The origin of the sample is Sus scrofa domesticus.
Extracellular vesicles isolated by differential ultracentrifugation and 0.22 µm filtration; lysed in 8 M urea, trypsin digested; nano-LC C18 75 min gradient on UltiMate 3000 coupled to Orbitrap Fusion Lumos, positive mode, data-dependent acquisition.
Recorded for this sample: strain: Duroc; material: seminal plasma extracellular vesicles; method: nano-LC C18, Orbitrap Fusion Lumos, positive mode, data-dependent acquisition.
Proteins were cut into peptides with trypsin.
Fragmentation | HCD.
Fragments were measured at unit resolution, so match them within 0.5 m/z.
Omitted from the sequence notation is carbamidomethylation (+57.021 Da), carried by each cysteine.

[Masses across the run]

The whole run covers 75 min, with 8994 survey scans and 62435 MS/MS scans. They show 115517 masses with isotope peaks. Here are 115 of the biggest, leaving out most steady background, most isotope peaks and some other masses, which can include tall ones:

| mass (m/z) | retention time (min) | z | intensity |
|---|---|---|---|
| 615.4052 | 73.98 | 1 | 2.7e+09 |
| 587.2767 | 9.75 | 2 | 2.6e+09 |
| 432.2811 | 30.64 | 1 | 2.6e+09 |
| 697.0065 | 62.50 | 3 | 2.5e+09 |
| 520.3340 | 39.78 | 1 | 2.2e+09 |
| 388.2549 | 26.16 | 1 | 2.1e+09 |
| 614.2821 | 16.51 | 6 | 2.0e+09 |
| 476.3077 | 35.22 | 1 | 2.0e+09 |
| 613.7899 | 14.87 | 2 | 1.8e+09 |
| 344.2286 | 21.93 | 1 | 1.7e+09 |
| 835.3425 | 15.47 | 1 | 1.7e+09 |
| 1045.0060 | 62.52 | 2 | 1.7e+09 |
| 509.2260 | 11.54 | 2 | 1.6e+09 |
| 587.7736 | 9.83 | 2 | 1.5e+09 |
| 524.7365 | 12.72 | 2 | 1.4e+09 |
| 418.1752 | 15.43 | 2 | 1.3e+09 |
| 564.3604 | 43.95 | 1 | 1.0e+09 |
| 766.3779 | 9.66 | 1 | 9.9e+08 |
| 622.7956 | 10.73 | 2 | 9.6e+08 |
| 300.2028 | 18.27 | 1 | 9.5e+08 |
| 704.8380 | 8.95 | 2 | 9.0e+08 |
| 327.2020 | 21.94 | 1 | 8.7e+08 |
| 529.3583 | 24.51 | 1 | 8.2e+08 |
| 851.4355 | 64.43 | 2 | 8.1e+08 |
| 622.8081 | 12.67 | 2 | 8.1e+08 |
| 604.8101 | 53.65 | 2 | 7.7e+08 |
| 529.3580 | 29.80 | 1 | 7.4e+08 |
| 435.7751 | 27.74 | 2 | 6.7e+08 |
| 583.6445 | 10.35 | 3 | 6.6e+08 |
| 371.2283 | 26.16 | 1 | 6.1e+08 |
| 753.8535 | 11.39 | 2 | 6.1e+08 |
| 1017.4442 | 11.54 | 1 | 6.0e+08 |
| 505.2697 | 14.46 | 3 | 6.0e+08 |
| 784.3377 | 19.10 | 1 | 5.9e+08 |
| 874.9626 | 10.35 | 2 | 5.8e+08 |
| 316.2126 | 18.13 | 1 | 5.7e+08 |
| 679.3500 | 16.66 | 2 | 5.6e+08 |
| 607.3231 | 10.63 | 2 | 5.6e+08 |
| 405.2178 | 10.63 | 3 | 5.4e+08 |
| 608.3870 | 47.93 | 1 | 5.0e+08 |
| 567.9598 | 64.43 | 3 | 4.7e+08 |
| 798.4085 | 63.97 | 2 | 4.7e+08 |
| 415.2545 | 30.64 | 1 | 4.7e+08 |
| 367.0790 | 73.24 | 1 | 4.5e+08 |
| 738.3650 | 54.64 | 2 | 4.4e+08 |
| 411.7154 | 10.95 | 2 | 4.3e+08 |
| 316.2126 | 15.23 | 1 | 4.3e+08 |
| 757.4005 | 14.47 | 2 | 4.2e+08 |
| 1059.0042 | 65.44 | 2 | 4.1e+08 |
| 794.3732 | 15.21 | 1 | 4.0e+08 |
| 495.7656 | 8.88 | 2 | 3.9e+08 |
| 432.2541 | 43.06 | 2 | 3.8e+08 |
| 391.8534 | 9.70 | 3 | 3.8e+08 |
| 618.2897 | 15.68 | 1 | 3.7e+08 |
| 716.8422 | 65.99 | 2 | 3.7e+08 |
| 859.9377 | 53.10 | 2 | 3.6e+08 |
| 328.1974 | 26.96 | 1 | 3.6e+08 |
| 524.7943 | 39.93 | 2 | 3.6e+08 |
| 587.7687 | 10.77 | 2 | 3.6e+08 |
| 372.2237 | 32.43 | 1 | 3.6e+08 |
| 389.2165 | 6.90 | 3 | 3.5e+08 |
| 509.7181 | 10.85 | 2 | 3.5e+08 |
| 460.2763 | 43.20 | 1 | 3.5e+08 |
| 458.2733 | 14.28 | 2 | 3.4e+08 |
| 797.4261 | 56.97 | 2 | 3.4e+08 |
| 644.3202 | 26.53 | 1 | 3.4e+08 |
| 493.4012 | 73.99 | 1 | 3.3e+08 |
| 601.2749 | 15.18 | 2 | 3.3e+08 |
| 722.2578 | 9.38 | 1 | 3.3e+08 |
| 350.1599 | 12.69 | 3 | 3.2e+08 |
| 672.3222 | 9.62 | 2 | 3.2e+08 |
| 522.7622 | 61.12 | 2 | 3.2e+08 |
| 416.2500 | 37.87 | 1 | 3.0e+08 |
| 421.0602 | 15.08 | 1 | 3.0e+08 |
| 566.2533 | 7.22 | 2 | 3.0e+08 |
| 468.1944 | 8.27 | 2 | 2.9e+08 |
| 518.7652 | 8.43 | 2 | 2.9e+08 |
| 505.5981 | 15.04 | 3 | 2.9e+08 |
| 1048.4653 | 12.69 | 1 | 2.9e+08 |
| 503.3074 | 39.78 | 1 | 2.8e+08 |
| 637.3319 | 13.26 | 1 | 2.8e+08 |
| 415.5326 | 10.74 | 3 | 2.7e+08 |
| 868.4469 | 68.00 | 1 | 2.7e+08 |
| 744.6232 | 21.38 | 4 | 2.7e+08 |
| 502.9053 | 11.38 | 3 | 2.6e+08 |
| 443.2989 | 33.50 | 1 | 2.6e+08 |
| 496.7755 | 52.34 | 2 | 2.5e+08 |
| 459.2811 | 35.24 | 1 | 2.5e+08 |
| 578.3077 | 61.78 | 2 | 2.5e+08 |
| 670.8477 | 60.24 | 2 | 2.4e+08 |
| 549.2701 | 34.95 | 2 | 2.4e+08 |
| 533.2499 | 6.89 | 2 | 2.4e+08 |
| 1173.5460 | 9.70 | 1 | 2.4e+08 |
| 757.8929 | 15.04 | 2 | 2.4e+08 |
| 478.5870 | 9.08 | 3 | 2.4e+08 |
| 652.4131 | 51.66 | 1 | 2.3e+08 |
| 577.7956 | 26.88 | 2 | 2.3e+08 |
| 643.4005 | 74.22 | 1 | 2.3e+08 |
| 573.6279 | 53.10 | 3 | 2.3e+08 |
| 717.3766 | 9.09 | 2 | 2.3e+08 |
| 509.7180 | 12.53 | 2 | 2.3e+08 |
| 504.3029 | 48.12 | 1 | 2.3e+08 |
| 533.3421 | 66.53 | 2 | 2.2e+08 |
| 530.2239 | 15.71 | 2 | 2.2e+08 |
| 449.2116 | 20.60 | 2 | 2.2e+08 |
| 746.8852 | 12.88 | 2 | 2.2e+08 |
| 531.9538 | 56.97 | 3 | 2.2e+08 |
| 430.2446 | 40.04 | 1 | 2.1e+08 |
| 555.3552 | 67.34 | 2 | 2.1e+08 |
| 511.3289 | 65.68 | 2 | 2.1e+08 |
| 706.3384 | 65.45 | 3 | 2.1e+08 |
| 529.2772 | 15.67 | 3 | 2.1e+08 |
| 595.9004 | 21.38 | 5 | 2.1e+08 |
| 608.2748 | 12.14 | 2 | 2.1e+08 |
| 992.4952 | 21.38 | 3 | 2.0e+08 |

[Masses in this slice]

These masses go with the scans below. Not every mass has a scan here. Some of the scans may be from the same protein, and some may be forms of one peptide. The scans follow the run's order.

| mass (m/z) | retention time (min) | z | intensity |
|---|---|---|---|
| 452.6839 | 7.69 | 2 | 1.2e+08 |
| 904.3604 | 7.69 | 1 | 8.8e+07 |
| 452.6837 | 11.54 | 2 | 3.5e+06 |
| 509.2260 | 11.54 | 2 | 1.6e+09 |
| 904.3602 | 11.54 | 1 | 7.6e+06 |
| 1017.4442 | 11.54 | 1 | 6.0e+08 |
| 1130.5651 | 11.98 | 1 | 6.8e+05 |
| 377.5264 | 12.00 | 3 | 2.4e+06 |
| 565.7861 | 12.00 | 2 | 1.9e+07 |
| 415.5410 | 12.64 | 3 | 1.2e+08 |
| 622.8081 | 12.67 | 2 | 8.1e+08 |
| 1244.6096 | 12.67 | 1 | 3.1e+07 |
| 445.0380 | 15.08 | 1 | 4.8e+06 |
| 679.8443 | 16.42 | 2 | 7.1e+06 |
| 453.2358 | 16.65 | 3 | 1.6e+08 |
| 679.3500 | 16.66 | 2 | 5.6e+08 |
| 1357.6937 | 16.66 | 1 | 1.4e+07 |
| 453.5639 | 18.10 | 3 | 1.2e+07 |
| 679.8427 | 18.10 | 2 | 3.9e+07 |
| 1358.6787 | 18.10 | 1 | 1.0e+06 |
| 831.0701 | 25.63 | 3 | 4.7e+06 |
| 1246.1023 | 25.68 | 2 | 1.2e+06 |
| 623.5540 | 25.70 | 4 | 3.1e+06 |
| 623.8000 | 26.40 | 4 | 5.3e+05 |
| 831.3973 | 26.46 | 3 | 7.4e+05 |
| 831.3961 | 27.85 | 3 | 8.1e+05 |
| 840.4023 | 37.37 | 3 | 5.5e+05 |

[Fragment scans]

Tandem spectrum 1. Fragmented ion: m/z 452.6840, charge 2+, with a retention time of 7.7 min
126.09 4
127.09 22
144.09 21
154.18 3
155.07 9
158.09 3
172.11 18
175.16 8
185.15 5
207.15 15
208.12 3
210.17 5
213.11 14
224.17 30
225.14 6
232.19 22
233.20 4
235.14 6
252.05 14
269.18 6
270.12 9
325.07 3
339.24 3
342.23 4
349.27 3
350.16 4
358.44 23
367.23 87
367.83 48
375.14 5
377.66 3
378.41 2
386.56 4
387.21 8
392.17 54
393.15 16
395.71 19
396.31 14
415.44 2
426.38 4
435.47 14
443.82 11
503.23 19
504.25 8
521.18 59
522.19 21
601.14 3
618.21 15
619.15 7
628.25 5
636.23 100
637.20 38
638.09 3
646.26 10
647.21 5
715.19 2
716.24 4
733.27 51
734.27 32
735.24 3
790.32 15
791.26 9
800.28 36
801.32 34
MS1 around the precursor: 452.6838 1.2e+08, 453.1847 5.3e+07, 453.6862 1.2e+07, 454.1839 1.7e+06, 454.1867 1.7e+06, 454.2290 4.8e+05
Proposed sequence: NGPDECGR - confident
Interpreted peaks: a2 = 144.09, b2-H2O = 154.18, b2-NH3 = 155.07, y1-NH3 = 158.09, b2 = 172.11, y1 = 175.16, y2 = 232.19, b3-NH3 = 252.05, b3 = 269.18, y6++ = 367.23, y3-NH3 = 375.14, y3 = 392.17, y3 13C = 393.15, y7++ = 395.71, precursor-H2O++ = 443.82, y4-H2O = 503.23, y4 = 521.18, y4 13C = 522.19, y5-H2O = 618.21, y5 = 636.23, y5 13C = 637.20, y6-H2O = 715.19, y6-NH3 = 716.24, y6 = 733.27, y6 13C = 734.27, y7 = 790.32, y7 13C = 791.26

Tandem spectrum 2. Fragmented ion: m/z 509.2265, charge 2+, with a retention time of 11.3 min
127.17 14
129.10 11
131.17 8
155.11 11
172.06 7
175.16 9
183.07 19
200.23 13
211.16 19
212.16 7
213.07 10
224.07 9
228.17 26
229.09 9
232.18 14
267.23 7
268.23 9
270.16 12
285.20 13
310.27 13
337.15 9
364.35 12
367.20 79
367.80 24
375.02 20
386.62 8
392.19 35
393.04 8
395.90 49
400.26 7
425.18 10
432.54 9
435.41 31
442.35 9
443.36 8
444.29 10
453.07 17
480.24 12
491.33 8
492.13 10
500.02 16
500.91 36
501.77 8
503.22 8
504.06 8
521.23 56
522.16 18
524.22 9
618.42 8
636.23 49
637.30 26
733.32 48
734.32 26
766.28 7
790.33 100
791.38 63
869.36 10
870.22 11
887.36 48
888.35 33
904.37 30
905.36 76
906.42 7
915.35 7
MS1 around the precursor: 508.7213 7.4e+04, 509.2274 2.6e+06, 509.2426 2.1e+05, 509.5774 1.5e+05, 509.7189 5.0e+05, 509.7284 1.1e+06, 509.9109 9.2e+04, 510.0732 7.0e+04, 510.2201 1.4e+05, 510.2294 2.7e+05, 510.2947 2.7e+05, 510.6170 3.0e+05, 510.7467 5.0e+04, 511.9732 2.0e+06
Compared with scan 1, the neutral mass is about 113.08 Da heavier. Shared peaks include scan 1's y2, y3, y4, y5, y6, y6++, y7 and y7++. Shifted by that mass: that scan's b2 to 285.20 (b3 here).
Proposed sequence: INGPDECGR - confident
Interpreted peaks: y1 = 175.16, a2 = 200.23, b2-NH3 = 211.16, b2 = 228.17, y2 = 232.18, b3-H2O = 267.23, b3-NH3 = 268.23, b3 = 285.20, y6++ = 367.20, y3 = 392.19, y3 13C = 393.04, y7++ = 395.90, b5-NH3 = 480.24, y4-H2O = 503.22, y4 = 521.23, y4 13C = 522.16, y5 = 636.23, y5 13C = 637.30, y6 = 733.32, y6 13C = 734.32, y7 = 790.33, y7 13C = 791.38, y8-NH3 = 887.36, y8-NH3 13C = 888.35, y8 = 904.37

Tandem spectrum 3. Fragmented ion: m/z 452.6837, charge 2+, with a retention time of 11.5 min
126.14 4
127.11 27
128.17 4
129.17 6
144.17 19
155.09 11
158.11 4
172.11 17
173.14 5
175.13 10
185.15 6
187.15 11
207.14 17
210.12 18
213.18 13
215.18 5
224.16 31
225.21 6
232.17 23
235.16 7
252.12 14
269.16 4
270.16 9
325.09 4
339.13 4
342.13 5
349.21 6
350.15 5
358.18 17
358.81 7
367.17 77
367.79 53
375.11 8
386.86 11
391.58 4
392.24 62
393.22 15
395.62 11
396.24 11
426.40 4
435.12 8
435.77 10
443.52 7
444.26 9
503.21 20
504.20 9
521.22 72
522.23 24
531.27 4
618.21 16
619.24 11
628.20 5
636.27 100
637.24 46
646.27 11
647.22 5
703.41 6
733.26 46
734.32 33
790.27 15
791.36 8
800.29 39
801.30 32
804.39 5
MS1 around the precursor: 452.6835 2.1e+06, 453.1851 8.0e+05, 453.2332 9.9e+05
The same precursor as scan 1, but 4 min later. The peaks in common include scan 1's y1, y2, y3, y4, y5, y6, y7 and y7++.
Proposed sequence: NGPDECGR - confident
Interpreted peaks: a2 = 144.17, b2-NH3 = 155.09, y1-NH3 = 158.11, b2 = 172.11, y1 = 175.13, y2-NH3 = 215.18, y2 = 232.17, b3-NH3 = 252.12, b3 = 269.16, y6++ or b4-NH3 = 367.17, y3-NH3 = 375.11, y3 = 392.24, y3 13C = 393.22, y7++ = 395.62, y4-H2O = 503.21, y4 = 521.22, y4 13C = 522.23, y5-H2O = 618.21, y5 = 636.27, y5 13C = 637.24, y6 = 733.26, y7 = 790.27, y7 13C = 791.36

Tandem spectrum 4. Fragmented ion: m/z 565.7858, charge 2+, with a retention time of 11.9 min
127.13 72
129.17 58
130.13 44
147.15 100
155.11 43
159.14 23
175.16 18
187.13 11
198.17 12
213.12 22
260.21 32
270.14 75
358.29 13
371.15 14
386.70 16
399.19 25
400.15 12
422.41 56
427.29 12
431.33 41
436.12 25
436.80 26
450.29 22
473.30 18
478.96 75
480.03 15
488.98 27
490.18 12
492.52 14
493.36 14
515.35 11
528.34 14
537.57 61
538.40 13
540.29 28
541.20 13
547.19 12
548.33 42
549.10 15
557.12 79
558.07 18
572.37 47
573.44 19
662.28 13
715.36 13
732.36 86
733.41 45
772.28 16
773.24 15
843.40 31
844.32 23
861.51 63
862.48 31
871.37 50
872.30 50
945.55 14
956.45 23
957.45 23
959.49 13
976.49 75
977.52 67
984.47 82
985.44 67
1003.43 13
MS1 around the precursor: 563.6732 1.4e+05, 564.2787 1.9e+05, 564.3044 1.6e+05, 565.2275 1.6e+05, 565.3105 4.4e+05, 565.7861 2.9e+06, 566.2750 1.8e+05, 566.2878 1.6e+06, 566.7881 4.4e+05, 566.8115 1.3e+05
Proposed sequence: GPDECGRVIK - confident
Interpreted peaks: a2 = 127.13, y1-H2O = 129.17, y1 = 147.15, b2 = 155.11, y2 = 260.21, b3 = 270.14, a4 = 371.15, b7++ = 386.70, b4 = 399.19, y7++ = 431.33, y8++ = 488.98, y4 = 515.35, y9++ = 537.57, precursor-H2O++ = 557.12, y5 = 572.37, y5 13C = 573.44, y6-NH3 = 715.36, y6 = 732.36, y6 13C = 733.41, b7 = 772.28, y7 = 861.51, y7 13C = 862.48, b8 = 871.37, a9 = 956.45, y8-NH3 = 959.49, y8 = 976.49, b9 = 984.47

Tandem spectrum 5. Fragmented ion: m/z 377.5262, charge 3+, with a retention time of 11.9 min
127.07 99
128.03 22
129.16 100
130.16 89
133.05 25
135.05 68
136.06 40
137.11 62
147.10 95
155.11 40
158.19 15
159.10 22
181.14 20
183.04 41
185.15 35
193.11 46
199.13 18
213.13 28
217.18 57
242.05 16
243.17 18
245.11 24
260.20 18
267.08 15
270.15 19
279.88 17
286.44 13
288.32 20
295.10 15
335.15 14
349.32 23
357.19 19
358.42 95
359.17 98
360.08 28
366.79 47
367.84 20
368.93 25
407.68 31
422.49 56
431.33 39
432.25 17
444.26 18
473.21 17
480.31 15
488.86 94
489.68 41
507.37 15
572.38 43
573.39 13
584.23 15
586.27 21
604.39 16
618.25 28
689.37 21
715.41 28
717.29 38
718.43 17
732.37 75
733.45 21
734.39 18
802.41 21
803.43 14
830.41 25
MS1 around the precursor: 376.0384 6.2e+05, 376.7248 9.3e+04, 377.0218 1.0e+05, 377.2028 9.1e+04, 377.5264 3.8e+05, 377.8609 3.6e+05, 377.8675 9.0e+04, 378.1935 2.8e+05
The same neutral mass as scan 4, in a different charge state and at about the same time. The peaks in common include that scan's b2, b3, y1, y2, y5, y6, y7++ and y8++.
Proposed sequence: GPDECGRVIK - confident
Interpreted peaks: a2 = 127.07, b2-H2O = 137.11, y1 = 147.10, b2 = 155.11, y2-NH3 = 243.17, y6+++ = 245.11, y2 = 260.20, b3 = 270.15, y3 = 359.17, y3 13C = 360.08, y6++ = 366.79, y7++ = 431.33, y8++ = 488.86, y5 = 572.38, y5 13C = 573.39, y6-NH3 = 715.41, y6 = 732.37, y6 13C = 733.45

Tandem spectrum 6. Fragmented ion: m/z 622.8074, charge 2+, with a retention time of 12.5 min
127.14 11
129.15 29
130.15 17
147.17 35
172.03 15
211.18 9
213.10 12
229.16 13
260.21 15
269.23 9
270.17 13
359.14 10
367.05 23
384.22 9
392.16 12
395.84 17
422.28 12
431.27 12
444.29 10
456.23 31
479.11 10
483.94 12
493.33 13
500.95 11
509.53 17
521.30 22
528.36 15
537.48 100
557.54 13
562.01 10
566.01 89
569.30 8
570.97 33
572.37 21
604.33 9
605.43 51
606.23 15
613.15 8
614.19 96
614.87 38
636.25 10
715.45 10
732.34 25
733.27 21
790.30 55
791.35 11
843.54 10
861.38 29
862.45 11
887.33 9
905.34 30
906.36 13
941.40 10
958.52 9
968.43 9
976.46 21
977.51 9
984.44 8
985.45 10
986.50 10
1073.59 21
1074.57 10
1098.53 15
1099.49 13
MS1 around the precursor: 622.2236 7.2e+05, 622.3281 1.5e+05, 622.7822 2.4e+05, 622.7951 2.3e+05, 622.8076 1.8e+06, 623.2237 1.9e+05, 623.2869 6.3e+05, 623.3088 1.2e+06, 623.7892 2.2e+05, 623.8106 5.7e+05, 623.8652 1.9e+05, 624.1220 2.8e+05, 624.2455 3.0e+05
Relative to scan 4, this peptide measures about 114.04 Da heavier. The peaks in common include scan 4's y1, y2, y5, y6, y7, y7++, y8 and y9++. Shifted by that mass: scan 4's b2 to 269.23 (b3 here), b3 to 384.22 (b4 here), b8 to 985.45 (b9 here), b9 to 1098.53 (b10 here).
Proposed sequence: NGPDECGRVIK - confident
Interpreted peaks: y1-H2O = 129.15, y1 = 147.17, b2 = 172.03, y2 = 260.21, b3 = 269.23, y3 = 359.14, b4 = 384.22, y7++ = 431.27, y9++ = 537.48, y10++ = 566.01, y5 = 572.37, precursor-H2O++ = 614.19, y6 = 732.34, y7 = 861.38, y7 13C = 862.45, b9-NH3 = 968.43, y8 = 976.46, y8 13C = 977.51, b9 = 985.45, y9 = 1073.59, y9 13C = 1074.57, b10 = 1098.53

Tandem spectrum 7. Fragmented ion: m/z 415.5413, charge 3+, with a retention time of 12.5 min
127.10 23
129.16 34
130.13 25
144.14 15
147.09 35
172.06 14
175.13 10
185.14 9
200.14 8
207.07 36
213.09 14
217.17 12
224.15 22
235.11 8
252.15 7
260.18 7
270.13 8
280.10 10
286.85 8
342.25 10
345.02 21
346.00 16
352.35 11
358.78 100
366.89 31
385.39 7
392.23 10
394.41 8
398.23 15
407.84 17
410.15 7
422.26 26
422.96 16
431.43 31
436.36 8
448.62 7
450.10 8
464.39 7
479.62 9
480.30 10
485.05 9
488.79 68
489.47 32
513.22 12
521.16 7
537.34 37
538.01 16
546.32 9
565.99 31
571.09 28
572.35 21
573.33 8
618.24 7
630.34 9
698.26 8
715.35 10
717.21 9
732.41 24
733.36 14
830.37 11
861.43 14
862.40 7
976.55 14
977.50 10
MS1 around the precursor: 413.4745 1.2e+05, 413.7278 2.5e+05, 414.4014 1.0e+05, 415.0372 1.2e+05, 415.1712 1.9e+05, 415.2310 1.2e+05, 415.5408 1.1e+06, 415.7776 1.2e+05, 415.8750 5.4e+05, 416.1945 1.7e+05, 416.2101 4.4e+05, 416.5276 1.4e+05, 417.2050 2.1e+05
Same neutral mass as scan 6, in a different charge state and at about the same time. Shared peaks include that scan's y2, y5, y6, y7, y7++, y8, y9++ and y10++.
Proposed sequence: NGPDECGRVIK - confident
Interpreted peaks: y1-H2O = 129.16, a2 = 144.14, y1 = 147.09, b2 = 172.06, b3-NH3 = 252.15, y2 = 260.18, y5++ = 286.85, y3-NH3 = 342.25, y9+++ = 358.78, y6++ = 366.89, y7++ = 431.43, y8++ = 488.79, b5 = 513.22, y9++ = 537.34, y10++ = 565.99, y5 = 572.35, y5 13C = 573.33, y6 = 732.41, y6 13C = 733.36, y7 = 861.43, y7 13C = 862.40, y8 = 976.55, y8 13C = 977.50

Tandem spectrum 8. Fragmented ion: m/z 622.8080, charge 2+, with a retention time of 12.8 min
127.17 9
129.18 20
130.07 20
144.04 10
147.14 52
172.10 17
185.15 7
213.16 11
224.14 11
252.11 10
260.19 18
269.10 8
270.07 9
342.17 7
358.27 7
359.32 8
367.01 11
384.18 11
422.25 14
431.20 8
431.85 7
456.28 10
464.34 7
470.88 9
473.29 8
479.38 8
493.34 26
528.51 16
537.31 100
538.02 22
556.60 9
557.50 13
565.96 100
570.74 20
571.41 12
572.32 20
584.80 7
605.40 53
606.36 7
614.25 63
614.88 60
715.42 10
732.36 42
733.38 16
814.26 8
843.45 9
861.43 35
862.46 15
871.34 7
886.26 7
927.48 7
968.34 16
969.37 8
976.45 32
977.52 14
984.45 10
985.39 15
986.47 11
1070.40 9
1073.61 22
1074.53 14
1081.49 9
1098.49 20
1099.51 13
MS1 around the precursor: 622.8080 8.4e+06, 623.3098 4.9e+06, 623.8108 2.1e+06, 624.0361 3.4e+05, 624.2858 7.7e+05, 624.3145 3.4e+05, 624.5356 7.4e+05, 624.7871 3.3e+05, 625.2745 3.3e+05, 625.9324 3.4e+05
Same neutral mass as scan 7, at another charge and at about the same time. Recurring here: that scan's y2, y5, y6, y7, y7++, y8, y9++ and y10++.
Proposed sequence: NGPDECGRVIK - confident
Interpreted peaks: y1-H2O = 129.18, y1-NH3 = 130.07, a2 = 144.04, y1 = 147.14, b2 = 172.10, b3-NH3 = 252.11, y2 = 260.19, b3 = 269.10, y3-NH3 = 342.17, y3 = 359.32, b4-NH3 or y6++ = 367.01, b4 = 384.18, y7++ = 431.20, b9++ = 493.34, y9++ = 537.31, y10++ = 565.96, y5 = 572.32, precursor-H2O++ = 614.25, y6-NH3 = 715.42, y6 = 732.36, y6 13C = 733.38, y7-H2O = 843.45, y7 = 861.43, y7 13C = 862.46, b8 = 886.26, b9-NH3 = 968.34, b9-NH3 13C = 969.37, y8 = 976.45, y8 13C = 977.52, b9 = 985.39, b9 13C = 986.47, y9 = 1073.61, y9 13C = 1074.53, b10-NH3 = 1081.49, b10 = 1098.49, b10 13C = 1099.51

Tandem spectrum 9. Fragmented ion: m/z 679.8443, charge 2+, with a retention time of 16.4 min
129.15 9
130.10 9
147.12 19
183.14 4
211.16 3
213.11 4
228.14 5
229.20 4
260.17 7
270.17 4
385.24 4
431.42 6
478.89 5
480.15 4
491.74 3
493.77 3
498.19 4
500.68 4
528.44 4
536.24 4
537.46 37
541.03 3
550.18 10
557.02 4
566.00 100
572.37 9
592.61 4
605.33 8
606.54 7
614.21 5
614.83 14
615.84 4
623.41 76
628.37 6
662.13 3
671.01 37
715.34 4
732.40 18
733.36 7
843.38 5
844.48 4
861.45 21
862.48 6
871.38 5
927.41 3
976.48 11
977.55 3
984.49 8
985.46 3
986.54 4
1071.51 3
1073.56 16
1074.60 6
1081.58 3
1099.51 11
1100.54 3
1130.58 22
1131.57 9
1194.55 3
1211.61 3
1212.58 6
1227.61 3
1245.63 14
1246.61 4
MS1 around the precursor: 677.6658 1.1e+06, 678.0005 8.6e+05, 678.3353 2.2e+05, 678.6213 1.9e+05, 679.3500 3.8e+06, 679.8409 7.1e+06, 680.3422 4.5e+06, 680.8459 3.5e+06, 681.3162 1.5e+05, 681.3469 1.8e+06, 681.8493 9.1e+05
Against scan 7, the neutral mass is about 114.07 Da heavier. The peaks in common include scan 7's y2, y5, y6, y7, y7++, y8, y9++ and y10++.
Proposed sequence: IN(deam)GPDECGRVIK - confident
Interpreted peaks: y1-H2O = 129.15, y1-NH3 = 130.10, y1 = 147.12, b2-H2O = 211.16, y2 = 260.17, y7++ = 431.42, b5-H2O = 480.15, b5 = 498.19, y9++ = 537.46, b10++ = 550.18, y10++ = 566.00, y5 = 572.37, y11++ = 623.41, precursor-H2O++ = 671.01, y6-NH3 = 715.34, y6 = 732.40, y6 13C = 733.36, y7-H2O = 843.38, y7 = 861.45, y7 13C = 862.48, y8 = 976.48, y8 13C = 977.55, a10 = 1071.51, y9 = 1073.56, y9 13C = 1074.60, b10-H2O = 1081.58, b10 = 1099.51, b10 13C = 1100.54, y10 = 1130.58, y10 13C = 1131.57, b11-H2O = 1194.55, b11 = 1212.58, y11-H2O = 1227.61, y11 = 1245.63, y11 13C = 1246.61

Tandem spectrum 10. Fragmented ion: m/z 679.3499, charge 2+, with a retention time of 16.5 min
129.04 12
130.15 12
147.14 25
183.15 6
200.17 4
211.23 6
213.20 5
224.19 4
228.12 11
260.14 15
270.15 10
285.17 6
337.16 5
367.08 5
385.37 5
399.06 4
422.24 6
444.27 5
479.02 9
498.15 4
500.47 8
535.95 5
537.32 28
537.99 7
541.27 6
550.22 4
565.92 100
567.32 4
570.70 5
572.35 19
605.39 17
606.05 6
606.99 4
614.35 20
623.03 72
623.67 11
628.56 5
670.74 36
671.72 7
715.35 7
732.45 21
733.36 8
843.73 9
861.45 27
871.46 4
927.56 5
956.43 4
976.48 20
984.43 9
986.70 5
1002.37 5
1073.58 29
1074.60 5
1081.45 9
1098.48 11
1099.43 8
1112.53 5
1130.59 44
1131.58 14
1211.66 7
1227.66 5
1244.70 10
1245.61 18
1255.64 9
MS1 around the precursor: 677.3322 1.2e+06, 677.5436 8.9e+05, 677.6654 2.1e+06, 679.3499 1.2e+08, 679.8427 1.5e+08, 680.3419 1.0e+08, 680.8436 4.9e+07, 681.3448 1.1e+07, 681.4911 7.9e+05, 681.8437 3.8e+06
Compared with scan 9, the neutral mass is about 0.99 Da lighter. Recurring here: that scan's y6, y7, y8, y9, y9++, y10, y10++ and y11++.
Proposed sequence: INGPDECGRVIK - confident
Interpreted peaks: y1-H2O = 129.04, y1-NH3 = 130.15, y1 = 147.14, a2 = 200.17, b2-NH3 = 211.23, b2 = 228.12, y2 = 260.14, b3 = 285.17, y9++ = 537.32, y10++ = 565.92, y5 = 572.35, y11++ = 623.03, precursor-H2O++ = 670.74, y6-NH3 = 715.35, y6 = 732.45, y6 13C = 733.36, y7 = 861.45, y8 = 976.48, y9 = 1073.58, y9 13C = 1074.60, b10-NH3 = 1081.45, b10 = 1098.48, b10 13C = 1099.43, y10-H2O = 1112.53, y10 = 1130.59, y10 13C = 1131.58, b11 = 1211.66, y11-NH3 = 1227.66, y11 = 1244.70

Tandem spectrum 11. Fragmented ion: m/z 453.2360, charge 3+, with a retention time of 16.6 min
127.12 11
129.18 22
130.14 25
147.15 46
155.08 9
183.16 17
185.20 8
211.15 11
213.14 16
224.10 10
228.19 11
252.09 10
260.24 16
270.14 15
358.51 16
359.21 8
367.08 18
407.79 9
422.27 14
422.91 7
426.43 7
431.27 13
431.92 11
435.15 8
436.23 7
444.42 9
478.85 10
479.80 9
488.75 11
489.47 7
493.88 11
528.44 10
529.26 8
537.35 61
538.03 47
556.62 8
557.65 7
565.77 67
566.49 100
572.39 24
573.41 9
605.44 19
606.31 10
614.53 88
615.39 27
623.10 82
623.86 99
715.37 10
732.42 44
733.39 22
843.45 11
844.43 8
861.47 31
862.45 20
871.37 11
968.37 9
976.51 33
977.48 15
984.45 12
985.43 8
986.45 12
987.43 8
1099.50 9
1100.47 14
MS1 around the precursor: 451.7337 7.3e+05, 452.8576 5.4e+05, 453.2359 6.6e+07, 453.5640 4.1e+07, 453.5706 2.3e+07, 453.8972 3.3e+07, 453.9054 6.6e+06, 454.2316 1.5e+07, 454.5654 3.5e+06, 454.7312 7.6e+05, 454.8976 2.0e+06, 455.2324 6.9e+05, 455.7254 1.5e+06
Same neutral mass as scan 10, at another charge and at about the same time. The peaks in common include that scan's y2, y5, y6, y7, y8, y9++, y10++ and y11++.
Proposed sequence: INGPDECGRVIK - confident
Interpreted peaks: y1-H2O = 129.18, y1-NH3 = 130.14, y1 = 147.15, b2-NH3 = 211.15, b2 = 228.19, y2 = 260.24, y3 = 359.21, b8++ or y7-H2O++ = 422.27, y7++ = 431.27, y8++ = 488.75, y9-H2O++ = 528.44, y9++ = 537.35, y10++ = 565.77, y5 = 572.39, y5 13C = 573.41, y11++ = 623.10, y6-NH3 = 715.37, y6 = 732.42, y6 13C = 733.39, b8 or y7-H2O = 843.45, y7 = 861.47, y7 13C = 862.45, y8 = 976.51, y8 13C = 977.48

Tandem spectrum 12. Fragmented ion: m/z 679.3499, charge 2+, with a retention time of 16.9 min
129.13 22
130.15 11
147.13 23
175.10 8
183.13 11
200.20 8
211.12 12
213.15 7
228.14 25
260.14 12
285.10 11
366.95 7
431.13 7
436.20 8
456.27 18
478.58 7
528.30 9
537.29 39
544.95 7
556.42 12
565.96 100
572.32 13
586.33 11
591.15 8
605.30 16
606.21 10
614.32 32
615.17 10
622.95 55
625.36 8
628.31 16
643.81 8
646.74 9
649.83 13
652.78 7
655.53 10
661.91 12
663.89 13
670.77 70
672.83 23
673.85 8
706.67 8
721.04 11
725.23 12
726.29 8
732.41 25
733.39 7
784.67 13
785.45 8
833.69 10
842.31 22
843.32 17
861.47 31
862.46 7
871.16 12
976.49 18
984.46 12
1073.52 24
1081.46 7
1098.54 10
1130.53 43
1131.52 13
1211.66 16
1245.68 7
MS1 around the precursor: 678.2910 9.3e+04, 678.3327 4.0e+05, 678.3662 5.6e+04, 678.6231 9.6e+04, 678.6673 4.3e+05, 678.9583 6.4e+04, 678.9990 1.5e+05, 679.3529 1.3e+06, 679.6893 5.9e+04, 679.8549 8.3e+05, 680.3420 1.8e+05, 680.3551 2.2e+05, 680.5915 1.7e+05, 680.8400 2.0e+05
The same precursor as scan 10 and at about the same time. Shared peaks include scan 10's y6, y7, y8, y9, y9++, y10, y10++ and y11++.
Proposed sequence: INGPDECGRVIK - confident
Interpreted peaks: y1-H2O = 129.13, y1 = 147.13, a2 = 200.20, b2-NH3 = 211.12, b2 = 228.14, y2 = 260.14, b3 = 285.10, y6++ = 366.95, y7++ = 431.13, y9++ = 537.29, y10++ = 565.96, y5 = 572.32, y11++ = 622.95, precursor-H2O++ = 670.77, y6 = 732.41, y6 13C = 733.39, y7 = 861.47, y7 13C = 862.46, y8 = 976.49, y9 = 1073.52, b10-NH3 = 1081.46, b10 = 1098.54, y10 = 1130.53, y10 13C = 1131.52, b11 = 1211.66

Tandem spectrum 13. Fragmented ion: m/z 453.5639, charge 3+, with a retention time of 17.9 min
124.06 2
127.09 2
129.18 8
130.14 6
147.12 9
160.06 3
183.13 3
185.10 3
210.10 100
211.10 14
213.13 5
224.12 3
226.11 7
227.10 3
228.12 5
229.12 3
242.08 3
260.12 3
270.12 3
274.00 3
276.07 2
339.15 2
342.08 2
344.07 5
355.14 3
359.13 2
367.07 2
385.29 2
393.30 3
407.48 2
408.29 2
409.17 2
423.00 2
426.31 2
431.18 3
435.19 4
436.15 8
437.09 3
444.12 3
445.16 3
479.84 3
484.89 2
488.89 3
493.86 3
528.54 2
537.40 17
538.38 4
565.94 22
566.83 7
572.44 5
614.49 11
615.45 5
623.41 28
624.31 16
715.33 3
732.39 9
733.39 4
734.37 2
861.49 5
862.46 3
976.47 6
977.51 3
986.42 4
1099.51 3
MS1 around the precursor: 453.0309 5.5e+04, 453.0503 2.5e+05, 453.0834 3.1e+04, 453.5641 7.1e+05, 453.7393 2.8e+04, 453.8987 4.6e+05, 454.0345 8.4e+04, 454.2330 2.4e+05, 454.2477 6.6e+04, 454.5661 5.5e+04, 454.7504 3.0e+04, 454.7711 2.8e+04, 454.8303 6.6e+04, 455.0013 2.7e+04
Same neutral mass as scan 9, at another charge, but 2 min later. Shared peaks include that scan's y5, y6, y7, y7++, y8, y9++, y10++ and y11++.
Proposed sequence: IN(deam)GPDECGRVIK - probable
Interpreted peaks: y1-H2O = 129.18, y1 = 147.12, b6+++ = 210.10, y2 = 260.12, y7++ = 431.18, y8++ = 488.89, y9++ = 537.40, y10++ = 565.94, y5 = 572.44, y11-H2O++ = 614.49, y11++ = 623.41, y6 = 732.39, y6 13C = 733.39, y7 = 861.49, y7 13C = 862.46, y8 = 976.47, y8 13C = 977.51, b10 = 1099.51

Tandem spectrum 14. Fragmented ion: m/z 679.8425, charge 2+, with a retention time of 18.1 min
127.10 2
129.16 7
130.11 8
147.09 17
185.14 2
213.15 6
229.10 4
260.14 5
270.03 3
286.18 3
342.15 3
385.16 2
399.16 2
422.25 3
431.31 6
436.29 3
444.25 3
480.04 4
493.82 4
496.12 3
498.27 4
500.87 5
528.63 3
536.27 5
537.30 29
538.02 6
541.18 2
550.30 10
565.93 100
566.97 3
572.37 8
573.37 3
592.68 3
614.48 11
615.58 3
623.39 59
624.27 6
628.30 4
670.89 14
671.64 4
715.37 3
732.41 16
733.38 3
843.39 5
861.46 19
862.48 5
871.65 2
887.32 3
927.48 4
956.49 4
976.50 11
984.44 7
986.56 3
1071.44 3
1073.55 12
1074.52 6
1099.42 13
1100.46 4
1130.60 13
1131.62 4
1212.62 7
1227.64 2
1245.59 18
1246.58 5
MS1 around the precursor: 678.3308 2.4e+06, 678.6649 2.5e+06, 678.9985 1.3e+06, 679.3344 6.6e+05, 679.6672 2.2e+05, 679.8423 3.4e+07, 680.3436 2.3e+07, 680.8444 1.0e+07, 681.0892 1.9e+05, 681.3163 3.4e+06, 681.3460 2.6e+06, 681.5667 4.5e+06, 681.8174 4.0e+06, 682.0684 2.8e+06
The same neutral mass as scan 13, at another charge and at about the same time. Shared peaks include that scan's y5, y6, y7, y7++, y8, y9++, y10++ and y11++.
Proposed sequence: IN(deam)GPDECGRVIK - confident
Interpreted peaks: y1-H2O = 129.16, y1-NH3 = 130.11, y1 = 147.09, b2 = 229.10, y2 = 260.14, b3 = 286.18, y3-NH3 = 342.15, y7++ = 431.31, y9++ = 537.30, b10++ = 550.30, y10++ = 565.93, y5 = 572.37, y5 13C = 573.37, y11-H2O++ = 614.48, y11++ = 623.39, precursor-H2O++ = 670.89, y6-NH3 = 715.37, y6 = 732.41, y6 13C = 733.38, y7-H2O = 843.39, y7 = 861.46, y7 13C = 862.48, y8 = 976.50, a10 = 1071.44, y9 = 1073.55, y9 13C = 1074.52, b10 = 1099.42, b10 13C = 1100.46, y10 = 1130.60, y10 13C = 1131.62, b11 = 1212.62, y11-H2O = 1227.64, y11 = 1245.59, y11 13C = 1246.58

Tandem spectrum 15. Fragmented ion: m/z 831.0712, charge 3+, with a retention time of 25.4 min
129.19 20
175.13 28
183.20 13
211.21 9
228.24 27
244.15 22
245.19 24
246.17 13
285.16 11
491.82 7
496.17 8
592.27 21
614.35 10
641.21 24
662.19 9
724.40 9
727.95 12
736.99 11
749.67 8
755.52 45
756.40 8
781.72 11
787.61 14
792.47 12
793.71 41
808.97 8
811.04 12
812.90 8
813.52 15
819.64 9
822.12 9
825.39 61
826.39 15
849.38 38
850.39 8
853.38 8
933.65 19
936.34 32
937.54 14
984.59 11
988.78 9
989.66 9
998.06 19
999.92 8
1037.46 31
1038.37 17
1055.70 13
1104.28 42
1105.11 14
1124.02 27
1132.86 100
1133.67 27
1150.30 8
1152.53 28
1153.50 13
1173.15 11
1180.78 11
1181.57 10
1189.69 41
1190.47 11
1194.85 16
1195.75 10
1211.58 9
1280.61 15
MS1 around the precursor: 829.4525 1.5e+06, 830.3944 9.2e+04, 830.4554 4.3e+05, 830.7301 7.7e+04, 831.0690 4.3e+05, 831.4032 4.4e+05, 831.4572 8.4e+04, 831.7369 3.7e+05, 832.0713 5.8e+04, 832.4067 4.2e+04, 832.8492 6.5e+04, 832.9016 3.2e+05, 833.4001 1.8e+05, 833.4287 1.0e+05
Compared with scan 11, the neutral mass is about 1133.51 Da heavier. Recurring here: scan 11's b2. Shifted by that mass, divided by the ion's charge: scan 11's y1 to 1280.61 (y12 here), y7++ to 998.06 (y18++ here), y8++ to 1055.70 (y19++ here), y9++ to 1104.28 (y20++ here), y10++ to 1132.86 (y21++ here).
Proposed sequence: INGPDECGRVIKDTSGSISNTDR - confident
Interpreted peaks: y1 = 175.13, b2-NH3 = 211.21, b2 = 228.24, b3 = 285.16, y5 = 592.27, y12++ = 641.21, b13++ = 727.95, y21+++ = 755.52, y7 = 792.47, y22+++ = 793.71, b15-H2O++ = 812.90, b15++ = 822.12, y8 = 849.38, y16++ = 853.38, y17++ = 933.65, y9 = 936.34, y9 13C = 937.54, y18++ = 998.06, y10 = 1037.46, y10 13C = 1038.37, y19++ = 1055.70, y20++ = 1104.28, y21++ = 1132.86, b22-H2O++ = 1150.30, y11 = 1152.53, y11 13C = 1153.50, y22++ = 1189.69, b11 = 1211.58, y12 = 1280.61

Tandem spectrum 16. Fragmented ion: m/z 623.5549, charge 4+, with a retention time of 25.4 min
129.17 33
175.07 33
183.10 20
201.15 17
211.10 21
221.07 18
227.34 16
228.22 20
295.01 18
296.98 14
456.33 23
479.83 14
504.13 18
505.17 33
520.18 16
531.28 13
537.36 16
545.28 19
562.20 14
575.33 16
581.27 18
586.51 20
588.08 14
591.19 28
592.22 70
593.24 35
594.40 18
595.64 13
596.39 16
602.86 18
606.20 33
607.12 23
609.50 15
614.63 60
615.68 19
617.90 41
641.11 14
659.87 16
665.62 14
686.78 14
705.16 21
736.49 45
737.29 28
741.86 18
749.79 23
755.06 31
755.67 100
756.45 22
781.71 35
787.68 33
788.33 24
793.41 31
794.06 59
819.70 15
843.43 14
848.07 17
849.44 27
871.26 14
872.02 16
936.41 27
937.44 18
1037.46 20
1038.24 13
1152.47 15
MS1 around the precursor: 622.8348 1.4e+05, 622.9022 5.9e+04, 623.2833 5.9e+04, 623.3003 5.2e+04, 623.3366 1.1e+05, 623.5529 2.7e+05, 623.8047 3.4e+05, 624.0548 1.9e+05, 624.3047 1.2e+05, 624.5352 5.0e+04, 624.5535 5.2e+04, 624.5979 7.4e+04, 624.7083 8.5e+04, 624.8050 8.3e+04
The same neutral mass as scan 15, in a different charge state and at about the same time. The peaks in common include scan 15's y5, y8, y9, y10, y11, y12++, y21+++ and y22+++.
Proposed sequence: INGPDECGRVIKDTSGSISNTDR - confident
Interpreted peaks: y1 = 175.07, b2-NH3 = 211.10, b2 = 228.22, y4 = 505.17, y5 = 592.22, y5 13C = 593.24, b11++ = 606.20, y12++ = 641.11, y20+++ = 736.49, y21+++ = 755.67, y22+++ = 793.41, b8 = 843.43, y8 = 849.44, y9 = 936.41, y9 13C = 937.44, y10 = 1037.46, y11 = 1152.47

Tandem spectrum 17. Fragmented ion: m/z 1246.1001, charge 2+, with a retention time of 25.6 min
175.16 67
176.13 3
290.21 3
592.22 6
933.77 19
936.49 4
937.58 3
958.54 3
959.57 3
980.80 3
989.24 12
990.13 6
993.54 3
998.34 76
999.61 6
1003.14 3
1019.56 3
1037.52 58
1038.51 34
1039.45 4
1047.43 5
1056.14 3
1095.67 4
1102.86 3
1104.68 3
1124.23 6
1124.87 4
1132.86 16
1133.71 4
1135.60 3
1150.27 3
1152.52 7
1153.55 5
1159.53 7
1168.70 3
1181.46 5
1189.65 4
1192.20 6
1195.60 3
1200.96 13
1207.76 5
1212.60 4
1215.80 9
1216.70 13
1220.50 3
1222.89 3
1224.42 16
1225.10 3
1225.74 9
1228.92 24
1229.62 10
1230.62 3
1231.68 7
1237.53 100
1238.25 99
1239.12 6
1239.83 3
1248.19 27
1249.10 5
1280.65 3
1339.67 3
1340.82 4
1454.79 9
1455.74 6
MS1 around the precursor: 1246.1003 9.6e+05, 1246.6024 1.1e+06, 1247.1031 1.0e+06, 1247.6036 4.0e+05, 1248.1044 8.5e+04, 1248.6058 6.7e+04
Same neutral mass as scan 16, in a different charge state and at about the same time. The peaks in common include scan 16's y1, y5, y9, y10 and y11.
Proposed sequence: INGPDECGRVIKDTSGSISNTDR - confident
Interpreted peaks: y1 = 175.16, y2 = 290.21, y5 = 592.22, y17++ = 933.77, y9 = 936.49, y9 13C = 937.58, y18-H2O++ = 989.24, y18++ = 998.34, b9 = 999.61, y10-H2O = 1019.56, y10 = 1037.52, y10 13C = 1038.51, y21++ = 1132.86, y11-NH3 = 1135.60, y11 = 1152.52, y11 13C = 1153.55, y22++ = 1189.65, precursor-H2O++ = 1237.53, y12 = 1280.65, b12 = 1339.67, b13 = 1454.79, b13 13C = 1455.74

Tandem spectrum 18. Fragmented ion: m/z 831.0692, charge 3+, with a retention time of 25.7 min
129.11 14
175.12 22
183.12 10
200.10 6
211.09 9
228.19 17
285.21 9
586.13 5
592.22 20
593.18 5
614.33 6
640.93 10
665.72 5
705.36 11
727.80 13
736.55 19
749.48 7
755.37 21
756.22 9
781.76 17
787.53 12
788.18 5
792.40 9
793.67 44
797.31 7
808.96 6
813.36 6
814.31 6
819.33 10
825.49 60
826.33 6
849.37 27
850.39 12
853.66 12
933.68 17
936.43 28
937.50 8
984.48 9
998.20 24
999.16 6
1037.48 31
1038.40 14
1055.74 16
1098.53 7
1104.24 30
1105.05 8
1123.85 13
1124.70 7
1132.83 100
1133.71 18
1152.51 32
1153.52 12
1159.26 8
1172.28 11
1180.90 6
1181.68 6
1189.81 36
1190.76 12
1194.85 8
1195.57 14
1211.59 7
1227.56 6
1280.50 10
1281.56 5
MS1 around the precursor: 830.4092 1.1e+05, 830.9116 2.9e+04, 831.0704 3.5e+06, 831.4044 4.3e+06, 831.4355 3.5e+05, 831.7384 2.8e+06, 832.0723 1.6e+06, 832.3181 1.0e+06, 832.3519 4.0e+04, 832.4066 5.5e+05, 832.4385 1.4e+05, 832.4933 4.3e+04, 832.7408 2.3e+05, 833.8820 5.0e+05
The same neutral mass as scan 17, in a different charge state and at about the same time. Recurring here: that scan's y9, y10, y11, y12, y17++, y18++, y21++ and y22++.
Proposed sequence: INGPDECGRVIKDTSGSISNTDR - confident
Interpreted peaks: y1 = 175.12, a2 = 200.10, b2-NH3 = 211.09, b2 = 228.19, b3 = 285.21, y5 = 592.22, y5 13C = 593.18, y12++ = 640.93, y18+++ = 665.72, y6 = 705.36, b13++ = 727.80, y20+++ = 736.55, y21+++ = 755.37, y7 = 792.40, y22+++ = 793.67, y8 = 849.37, y16++ = 853.66, y17++ = 933.68, y9 = 936.43, y9 13C = 937.50, y18++ = 998.20, y10 = 1037.48, y10 13C = 1038.40, y19++ = 1055.74, b10 = 1098.53, y20++ = 1104.24, y21++ = 1132.83, y11 = 1152.51, y11 13C = 1153.52, b22++ = 1159.26, y22++ = 1189.81, b11 = 1211.59, y12 = 1280.50, y12 13C = 1281.56

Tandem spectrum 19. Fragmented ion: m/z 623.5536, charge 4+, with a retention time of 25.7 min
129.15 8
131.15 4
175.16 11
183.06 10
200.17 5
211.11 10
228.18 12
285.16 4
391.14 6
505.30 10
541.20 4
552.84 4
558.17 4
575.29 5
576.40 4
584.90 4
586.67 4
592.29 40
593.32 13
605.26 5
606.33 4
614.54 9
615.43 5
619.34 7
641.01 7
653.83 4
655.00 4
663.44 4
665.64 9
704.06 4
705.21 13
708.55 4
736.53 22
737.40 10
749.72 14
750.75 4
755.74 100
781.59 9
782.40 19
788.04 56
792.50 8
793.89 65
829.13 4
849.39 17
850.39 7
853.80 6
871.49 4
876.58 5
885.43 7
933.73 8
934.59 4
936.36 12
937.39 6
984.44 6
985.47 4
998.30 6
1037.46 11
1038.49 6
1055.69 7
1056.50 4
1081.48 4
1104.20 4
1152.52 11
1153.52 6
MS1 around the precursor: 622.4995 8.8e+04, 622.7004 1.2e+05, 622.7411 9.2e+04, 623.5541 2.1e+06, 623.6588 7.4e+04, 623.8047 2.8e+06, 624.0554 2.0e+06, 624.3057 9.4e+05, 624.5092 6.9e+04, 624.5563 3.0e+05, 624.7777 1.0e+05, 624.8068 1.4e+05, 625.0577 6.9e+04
The same neutral mass as scan 17, in a different charge state and at about the same time. Recurring here: that scan's y1, y5, y9, y10, y11 and y17++.
Proposed sequence: INGPDECGRVIKDTSGSISNTDR - confident
Interpreted peaks: y1 = 175.16, a2 = 200.17, b2-NH3 = 211.11, b2 = 228.18, b3 = 285.16, y3 = 391.14, y4 = 505.30, y5-NH3 = 575.29, y5 = 592.29, y5 13C = 593.32, y12++ = 641.01, y18+++ = 665.64, y20+++ = 736.53, y21+++ = 755.74, y7 = 792.50, y8 = 849.39, y17++ = 933.73, y9 = 936.36, y9 13C = 937.39, y10 = 1037.46, y10 13C = 1038.49, y19++ = 1055.69, b10-NH3 = 1081.48, y20++ = 1104.20, y11 = 1152.52, y11 13C = 1153.52

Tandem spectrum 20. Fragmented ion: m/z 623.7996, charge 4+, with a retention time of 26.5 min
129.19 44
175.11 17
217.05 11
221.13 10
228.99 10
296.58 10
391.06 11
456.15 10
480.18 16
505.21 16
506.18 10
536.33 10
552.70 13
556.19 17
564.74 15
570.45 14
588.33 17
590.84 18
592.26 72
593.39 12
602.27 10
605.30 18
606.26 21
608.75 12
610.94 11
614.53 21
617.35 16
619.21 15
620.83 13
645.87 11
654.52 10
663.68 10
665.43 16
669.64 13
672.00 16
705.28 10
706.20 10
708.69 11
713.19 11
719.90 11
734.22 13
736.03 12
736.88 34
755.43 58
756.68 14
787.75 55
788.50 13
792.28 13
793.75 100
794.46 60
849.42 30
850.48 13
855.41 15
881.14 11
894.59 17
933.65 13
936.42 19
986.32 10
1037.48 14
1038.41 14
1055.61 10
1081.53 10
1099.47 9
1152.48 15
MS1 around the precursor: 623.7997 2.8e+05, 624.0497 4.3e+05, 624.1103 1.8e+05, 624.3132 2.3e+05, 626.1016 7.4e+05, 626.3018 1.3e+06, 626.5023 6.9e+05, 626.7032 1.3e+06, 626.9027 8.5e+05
Against scan 15, this peptide measures about 0.98 Da heavier. The peaks in common include that scan's y8, y9, y10, y11, y17++, y19++, y21+++ and y22+++.
Proposed sequence: IN(deam)GPDECGRVIKDTSGSISNTDR - confident
Interpreted peaks: y1 = 175.11, y3 = 391.06, b5-H2O = 480.18, y4 = 505.21, y5 = 592.26, y5 13C = 593.39, y6 = 705.28, y21+++ = 755.43, y7 = 792.28, y22+++ = 793.75, y8 = 849.42, y8 13C = 850.48, b17++ = 894.59, y17++ = 933.65, y9 = 936.42, y10 = 1037.48, y19++ = 1055.61, b10 = 1099.47, y11 = 1152.48

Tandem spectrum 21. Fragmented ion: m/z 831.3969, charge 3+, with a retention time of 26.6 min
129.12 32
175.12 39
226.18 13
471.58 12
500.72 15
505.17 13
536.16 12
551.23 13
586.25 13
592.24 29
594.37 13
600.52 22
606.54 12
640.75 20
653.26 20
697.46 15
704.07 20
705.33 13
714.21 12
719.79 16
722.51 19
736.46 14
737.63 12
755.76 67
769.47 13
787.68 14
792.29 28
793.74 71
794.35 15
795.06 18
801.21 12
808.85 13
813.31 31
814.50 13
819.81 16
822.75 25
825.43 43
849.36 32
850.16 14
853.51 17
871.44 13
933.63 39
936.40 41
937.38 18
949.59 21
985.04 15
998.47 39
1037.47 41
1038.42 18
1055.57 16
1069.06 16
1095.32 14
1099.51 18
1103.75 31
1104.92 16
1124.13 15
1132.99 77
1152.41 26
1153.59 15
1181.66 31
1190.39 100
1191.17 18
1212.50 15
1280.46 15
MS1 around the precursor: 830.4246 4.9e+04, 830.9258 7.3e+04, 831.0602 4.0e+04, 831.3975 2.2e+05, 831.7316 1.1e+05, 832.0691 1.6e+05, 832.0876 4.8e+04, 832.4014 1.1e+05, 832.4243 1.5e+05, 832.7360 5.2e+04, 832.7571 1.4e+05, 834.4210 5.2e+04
Same neutral mass as scan 20, in a different charge state and at about the same time. The peaks in common include that scan's y8, y9, y10, y11, y17++, y19++, y21+++ and y22+++.
Proposed sequence: IN(deam)GPDECGRVIKDTSGSISNTDR - probable
Interpreted peaks: y1 = 175.12, b9++ = 500.72, y4 = 505.17, y5 = 592.24, y12++ = 640.75, y13++ = 697.46, y19+++ = 704.07, y6 = 705.33, y20+++ = 736.46, y21+++ = 755.76, y7 = 792.29, y22+++ = 793.74, b15-H2O++ = 813.31, y8 = 849.36, y16++ = 853.51, y17++ = 933.63, y9 = 936.40, y9 13C = 937.38, y18++ = 998.47, y10 = 1037.47, y10 13C = 1038.42, y19++ = 1055.57, b10 = 1099.51, y20++ = 1103.75, y21++ = 1132.99, y11 = 1152.41, y11 13C = 1153.59, y22++ = 1190.39, b11 = 1212.50, y12 = 1280.46

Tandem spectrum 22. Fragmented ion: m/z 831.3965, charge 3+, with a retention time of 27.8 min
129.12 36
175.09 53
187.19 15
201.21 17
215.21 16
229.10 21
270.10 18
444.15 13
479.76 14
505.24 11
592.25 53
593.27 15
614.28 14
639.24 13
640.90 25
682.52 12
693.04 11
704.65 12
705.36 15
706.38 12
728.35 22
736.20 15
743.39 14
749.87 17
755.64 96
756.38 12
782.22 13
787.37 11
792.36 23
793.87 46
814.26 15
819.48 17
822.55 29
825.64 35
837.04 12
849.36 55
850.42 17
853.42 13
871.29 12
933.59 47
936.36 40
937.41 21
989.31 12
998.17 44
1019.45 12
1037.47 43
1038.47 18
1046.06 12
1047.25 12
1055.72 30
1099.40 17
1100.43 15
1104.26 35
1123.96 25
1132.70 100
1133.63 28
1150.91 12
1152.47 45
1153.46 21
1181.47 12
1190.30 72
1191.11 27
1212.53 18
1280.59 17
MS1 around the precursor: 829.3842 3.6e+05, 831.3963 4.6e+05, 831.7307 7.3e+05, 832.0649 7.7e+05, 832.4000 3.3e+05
Same precursor as scan 21. Shared peaks include that scan's y16++, y17++, y18++, y19++, y21++, y21+++, y22++ and y22+++.
Proposed sequence: IN(deam)GPDECGRVIKDTSGSISNTDR - confident
Interpreted peaks: y1 = 175.09, b2 = 229.10, y4 = 505.24, y5 = 592.25, y5 13C = 593.27, y12++ = 640.90, y6 = 705.36, b13++ = 728.35, y21+++ = 755.64, b7 = 787.37, y7 = 792.36, y22+++ = 793.87, b15++ = 822.55, precursor-H2O+++ = 825.64, y8 = 849.36, y8 13C = 850.42, y16++ = 853.42, y17++ = 933.59, y9 = 936.36, y9 13C = 937.41, y18++ = 998.17, y10-H2O = 1019.45, y10 = 1037.47, y10 13C = 1038.47, y19++ = 1055.72, b10 = 1099.40, y20++ = 1104.26, y21++ = 1132.70, y11 = 1152.47, y11 13C = 1153.46, y22++ = 1190.30, b11 = 1212.53, y12 = 1280.59

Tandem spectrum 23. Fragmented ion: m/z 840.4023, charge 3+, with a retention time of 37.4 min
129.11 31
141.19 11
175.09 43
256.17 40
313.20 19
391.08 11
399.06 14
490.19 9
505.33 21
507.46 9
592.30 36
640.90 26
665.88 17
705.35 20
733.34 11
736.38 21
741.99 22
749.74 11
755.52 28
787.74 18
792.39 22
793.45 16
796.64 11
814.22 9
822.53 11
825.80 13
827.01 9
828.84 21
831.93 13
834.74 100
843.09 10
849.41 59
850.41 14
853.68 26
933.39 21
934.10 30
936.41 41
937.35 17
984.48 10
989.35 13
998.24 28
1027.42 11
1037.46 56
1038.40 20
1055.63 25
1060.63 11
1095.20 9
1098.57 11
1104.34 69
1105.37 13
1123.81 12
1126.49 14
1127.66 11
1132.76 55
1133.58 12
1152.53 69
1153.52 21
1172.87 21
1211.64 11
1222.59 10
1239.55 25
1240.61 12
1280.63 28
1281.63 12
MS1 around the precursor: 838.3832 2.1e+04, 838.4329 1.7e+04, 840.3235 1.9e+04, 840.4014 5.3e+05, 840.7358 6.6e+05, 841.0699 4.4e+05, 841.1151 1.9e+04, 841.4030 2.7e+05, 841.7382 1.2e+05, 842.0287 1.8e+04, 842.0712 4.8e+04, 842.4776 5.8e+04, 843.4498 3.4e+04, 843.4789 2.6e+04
Relative to scan 15, this peptide measures about 27.99 Da heavier. Recurring here: scan 15's y12++, y16++, y17++, y18++, y19++, y20++, y21++ and y21+++. Shifted by that mass, divided by the ion's charge: that scan's b2 to 256.17, b3 to 313.20, b11 to 1239.55, b13++ to 741.99.
Proposed sequence: (fo)-INGPDECGRVIKDTSGSISNTDR - likely
Interpreted peaks: y1 = 175.09, b2 = 256.17, b3 = 313.20, y3 = 391.08, y4 = 505.33, y5 = 592.30, y12++ = 640.90, y18+++ = 665.88, y6 = 705.35, b13++ = 741.99, y21+++ = 755.52, y7 = 792.39, b7 = 814.22, precursor-H2O+++ = 834.74, y8 = 849.41, y8 13C = 850.41, y16++ = 853.68, y17++ = 933.39, y9 = 936.41, y9 13C = 937.35, y18++ = 998.24, b9 = 1027.42, y10 = 1037.46, y10 13C = 1038.40, y19++ = 1055.63, y20-H2O++ = 1095.20, y20++ = 1104.34, b10 = 1126.49, b10 13C = 1127.66, y21++ = 1132.76, y11 = 1152.53, y11 13C = 1153.52, b11-NH3 = 1222.59, b11 = 1239.55, b11 13C = 1240.61, y12 = 1280.63, y12 13C = 1281.63

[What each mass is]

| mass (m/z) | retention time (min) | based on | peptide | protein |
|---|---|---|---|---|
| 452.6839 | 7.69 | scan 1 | NGPDECGR | Major seminal plasma glycoprotein PSP-II (P35496) |
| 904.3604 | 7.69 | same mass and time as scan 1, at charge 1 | NGPDECGR | Major seminal plasma glycoprotein PSP-II (P35496) |
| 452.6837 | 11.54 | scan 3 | NGPDECGR | Major seminal plasma glycoprotein PSP-II (P35496) |
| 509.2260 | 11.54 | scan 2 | INGPDECGR | Major seminal plasma glycoprotein PSP-II (P35496) |
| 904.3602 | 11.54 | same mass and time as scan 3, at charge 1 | NGPDECGR | Major seminal plasma glycoprotein PSP-II (P35496) |
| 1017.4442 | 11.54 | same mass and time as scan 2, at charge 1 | INGPDECGR | Major seminal plasma glycoprotein PSP-II (P35496) |
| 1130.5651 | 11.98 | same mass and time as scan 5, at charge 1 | GPDECGRVIK | Major seminal plasma glycoprotein PSP-II (P35496) |
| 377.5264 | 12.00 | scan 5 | GPDECGRVIK | Major seminal plasma glycoprotein PSP-II (P35496) |
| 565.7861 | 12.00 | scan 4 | GPDECGRVIK | Major seminal plasma glycoprotein PSP-II (P35496) |
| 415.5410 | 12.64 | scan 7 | NGPDECGRVIK | Major seminal plasma glycoprotein PSP-II (P35496) |
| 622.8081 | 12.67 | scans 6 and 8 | NGPDECGRVIK | Major seminal plasma glycoprotein PSP-II (P35496) |
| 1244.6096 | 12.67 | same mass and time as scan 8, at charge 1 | NGPDECGRVIK | Major seminal plasma glycoprotein PSP-II (P35496) |
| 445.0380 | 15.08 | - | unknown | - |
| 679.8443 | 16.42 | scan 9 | IN(deam)GPDECGRVIK | Major seminal plasma glycoprotein PSP-II (P35496) |
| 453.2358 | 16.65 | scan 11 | INGPDECGRVIK | Major seminal plasma glycoprotein PSP-II (P35496) |
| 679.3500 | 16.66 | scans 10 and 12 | INGPDECGRVIK | Major seminal plasma glycoprotein PSP-II (P35496) |
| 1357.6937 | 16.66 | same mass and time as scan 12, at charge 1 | INGPDECGRVIK | Major seminal plasma glycoprotein PSP-II (P35496) |
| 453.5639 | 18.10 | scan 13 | IN(deam)GPDECGRVIK | Major seminal plasma glycoprotein PSP-II (P35496) |
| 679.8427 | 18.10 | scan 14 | IN(deam)GPDECGRVIK | Major seminal plasma glycoprotein PSP-II (P35496) |
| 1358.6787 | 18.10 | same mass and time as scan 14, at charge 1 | IN(deam)GPDECGRVIK | Major seminal plasma glycoprotein PSP-II (P35496) |
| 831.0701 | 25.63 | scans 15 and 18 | INGPDECGRVIKDTSGSISNTDR | Major seminal plasma glycoprotein PSP-II (P35496) |
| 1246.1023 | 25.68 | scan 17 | INGPDECGRVIKDTSGSISNTDR | Major seminal plasma glycoprotein PSP-II (P35496) |
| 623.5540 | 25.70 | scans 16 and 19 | INGPDECGRVIKDTSGSISNTDR | Major seminal plasma glycoprotein PSP-II (P35496) |
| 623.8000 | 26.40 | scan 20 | IN(deam)GPDECGRVIKDTSGSISNTDR | Major seminal plasma glycoprotein PSP-II (P35496) |
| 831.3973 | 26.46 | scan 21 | IN(deam)GPDECGRVIKDTSGSISNTDR | Major seminal plasma glycoprotein PSP-II (P35496) |
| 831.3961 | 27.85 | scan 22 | IN(deam)GPDECGRVIKDTSGSISNTDR | Major seminal plasma glycoprotein PSP-II (P35496) |
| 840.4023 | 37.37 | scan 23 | (fo)-INGPDECGRVIKDTSGSISNTDR (uncertain) | Major seminal plasma glycoprotein PSP-II (P35496), if the peptide is right |

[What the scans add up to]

- Scans 1, 2, 3, 4, 5, 6, 7, 8, 9, 10, 11, 12, 13, 14, 15, 16, 17, 18, 19, 20, 21 and 22: 6 peptides of Major seminal plasma glycoprotein PSP-II (P35496). These scans cover residues 24-46 of its 137 residues. Scan 23 may belong here too.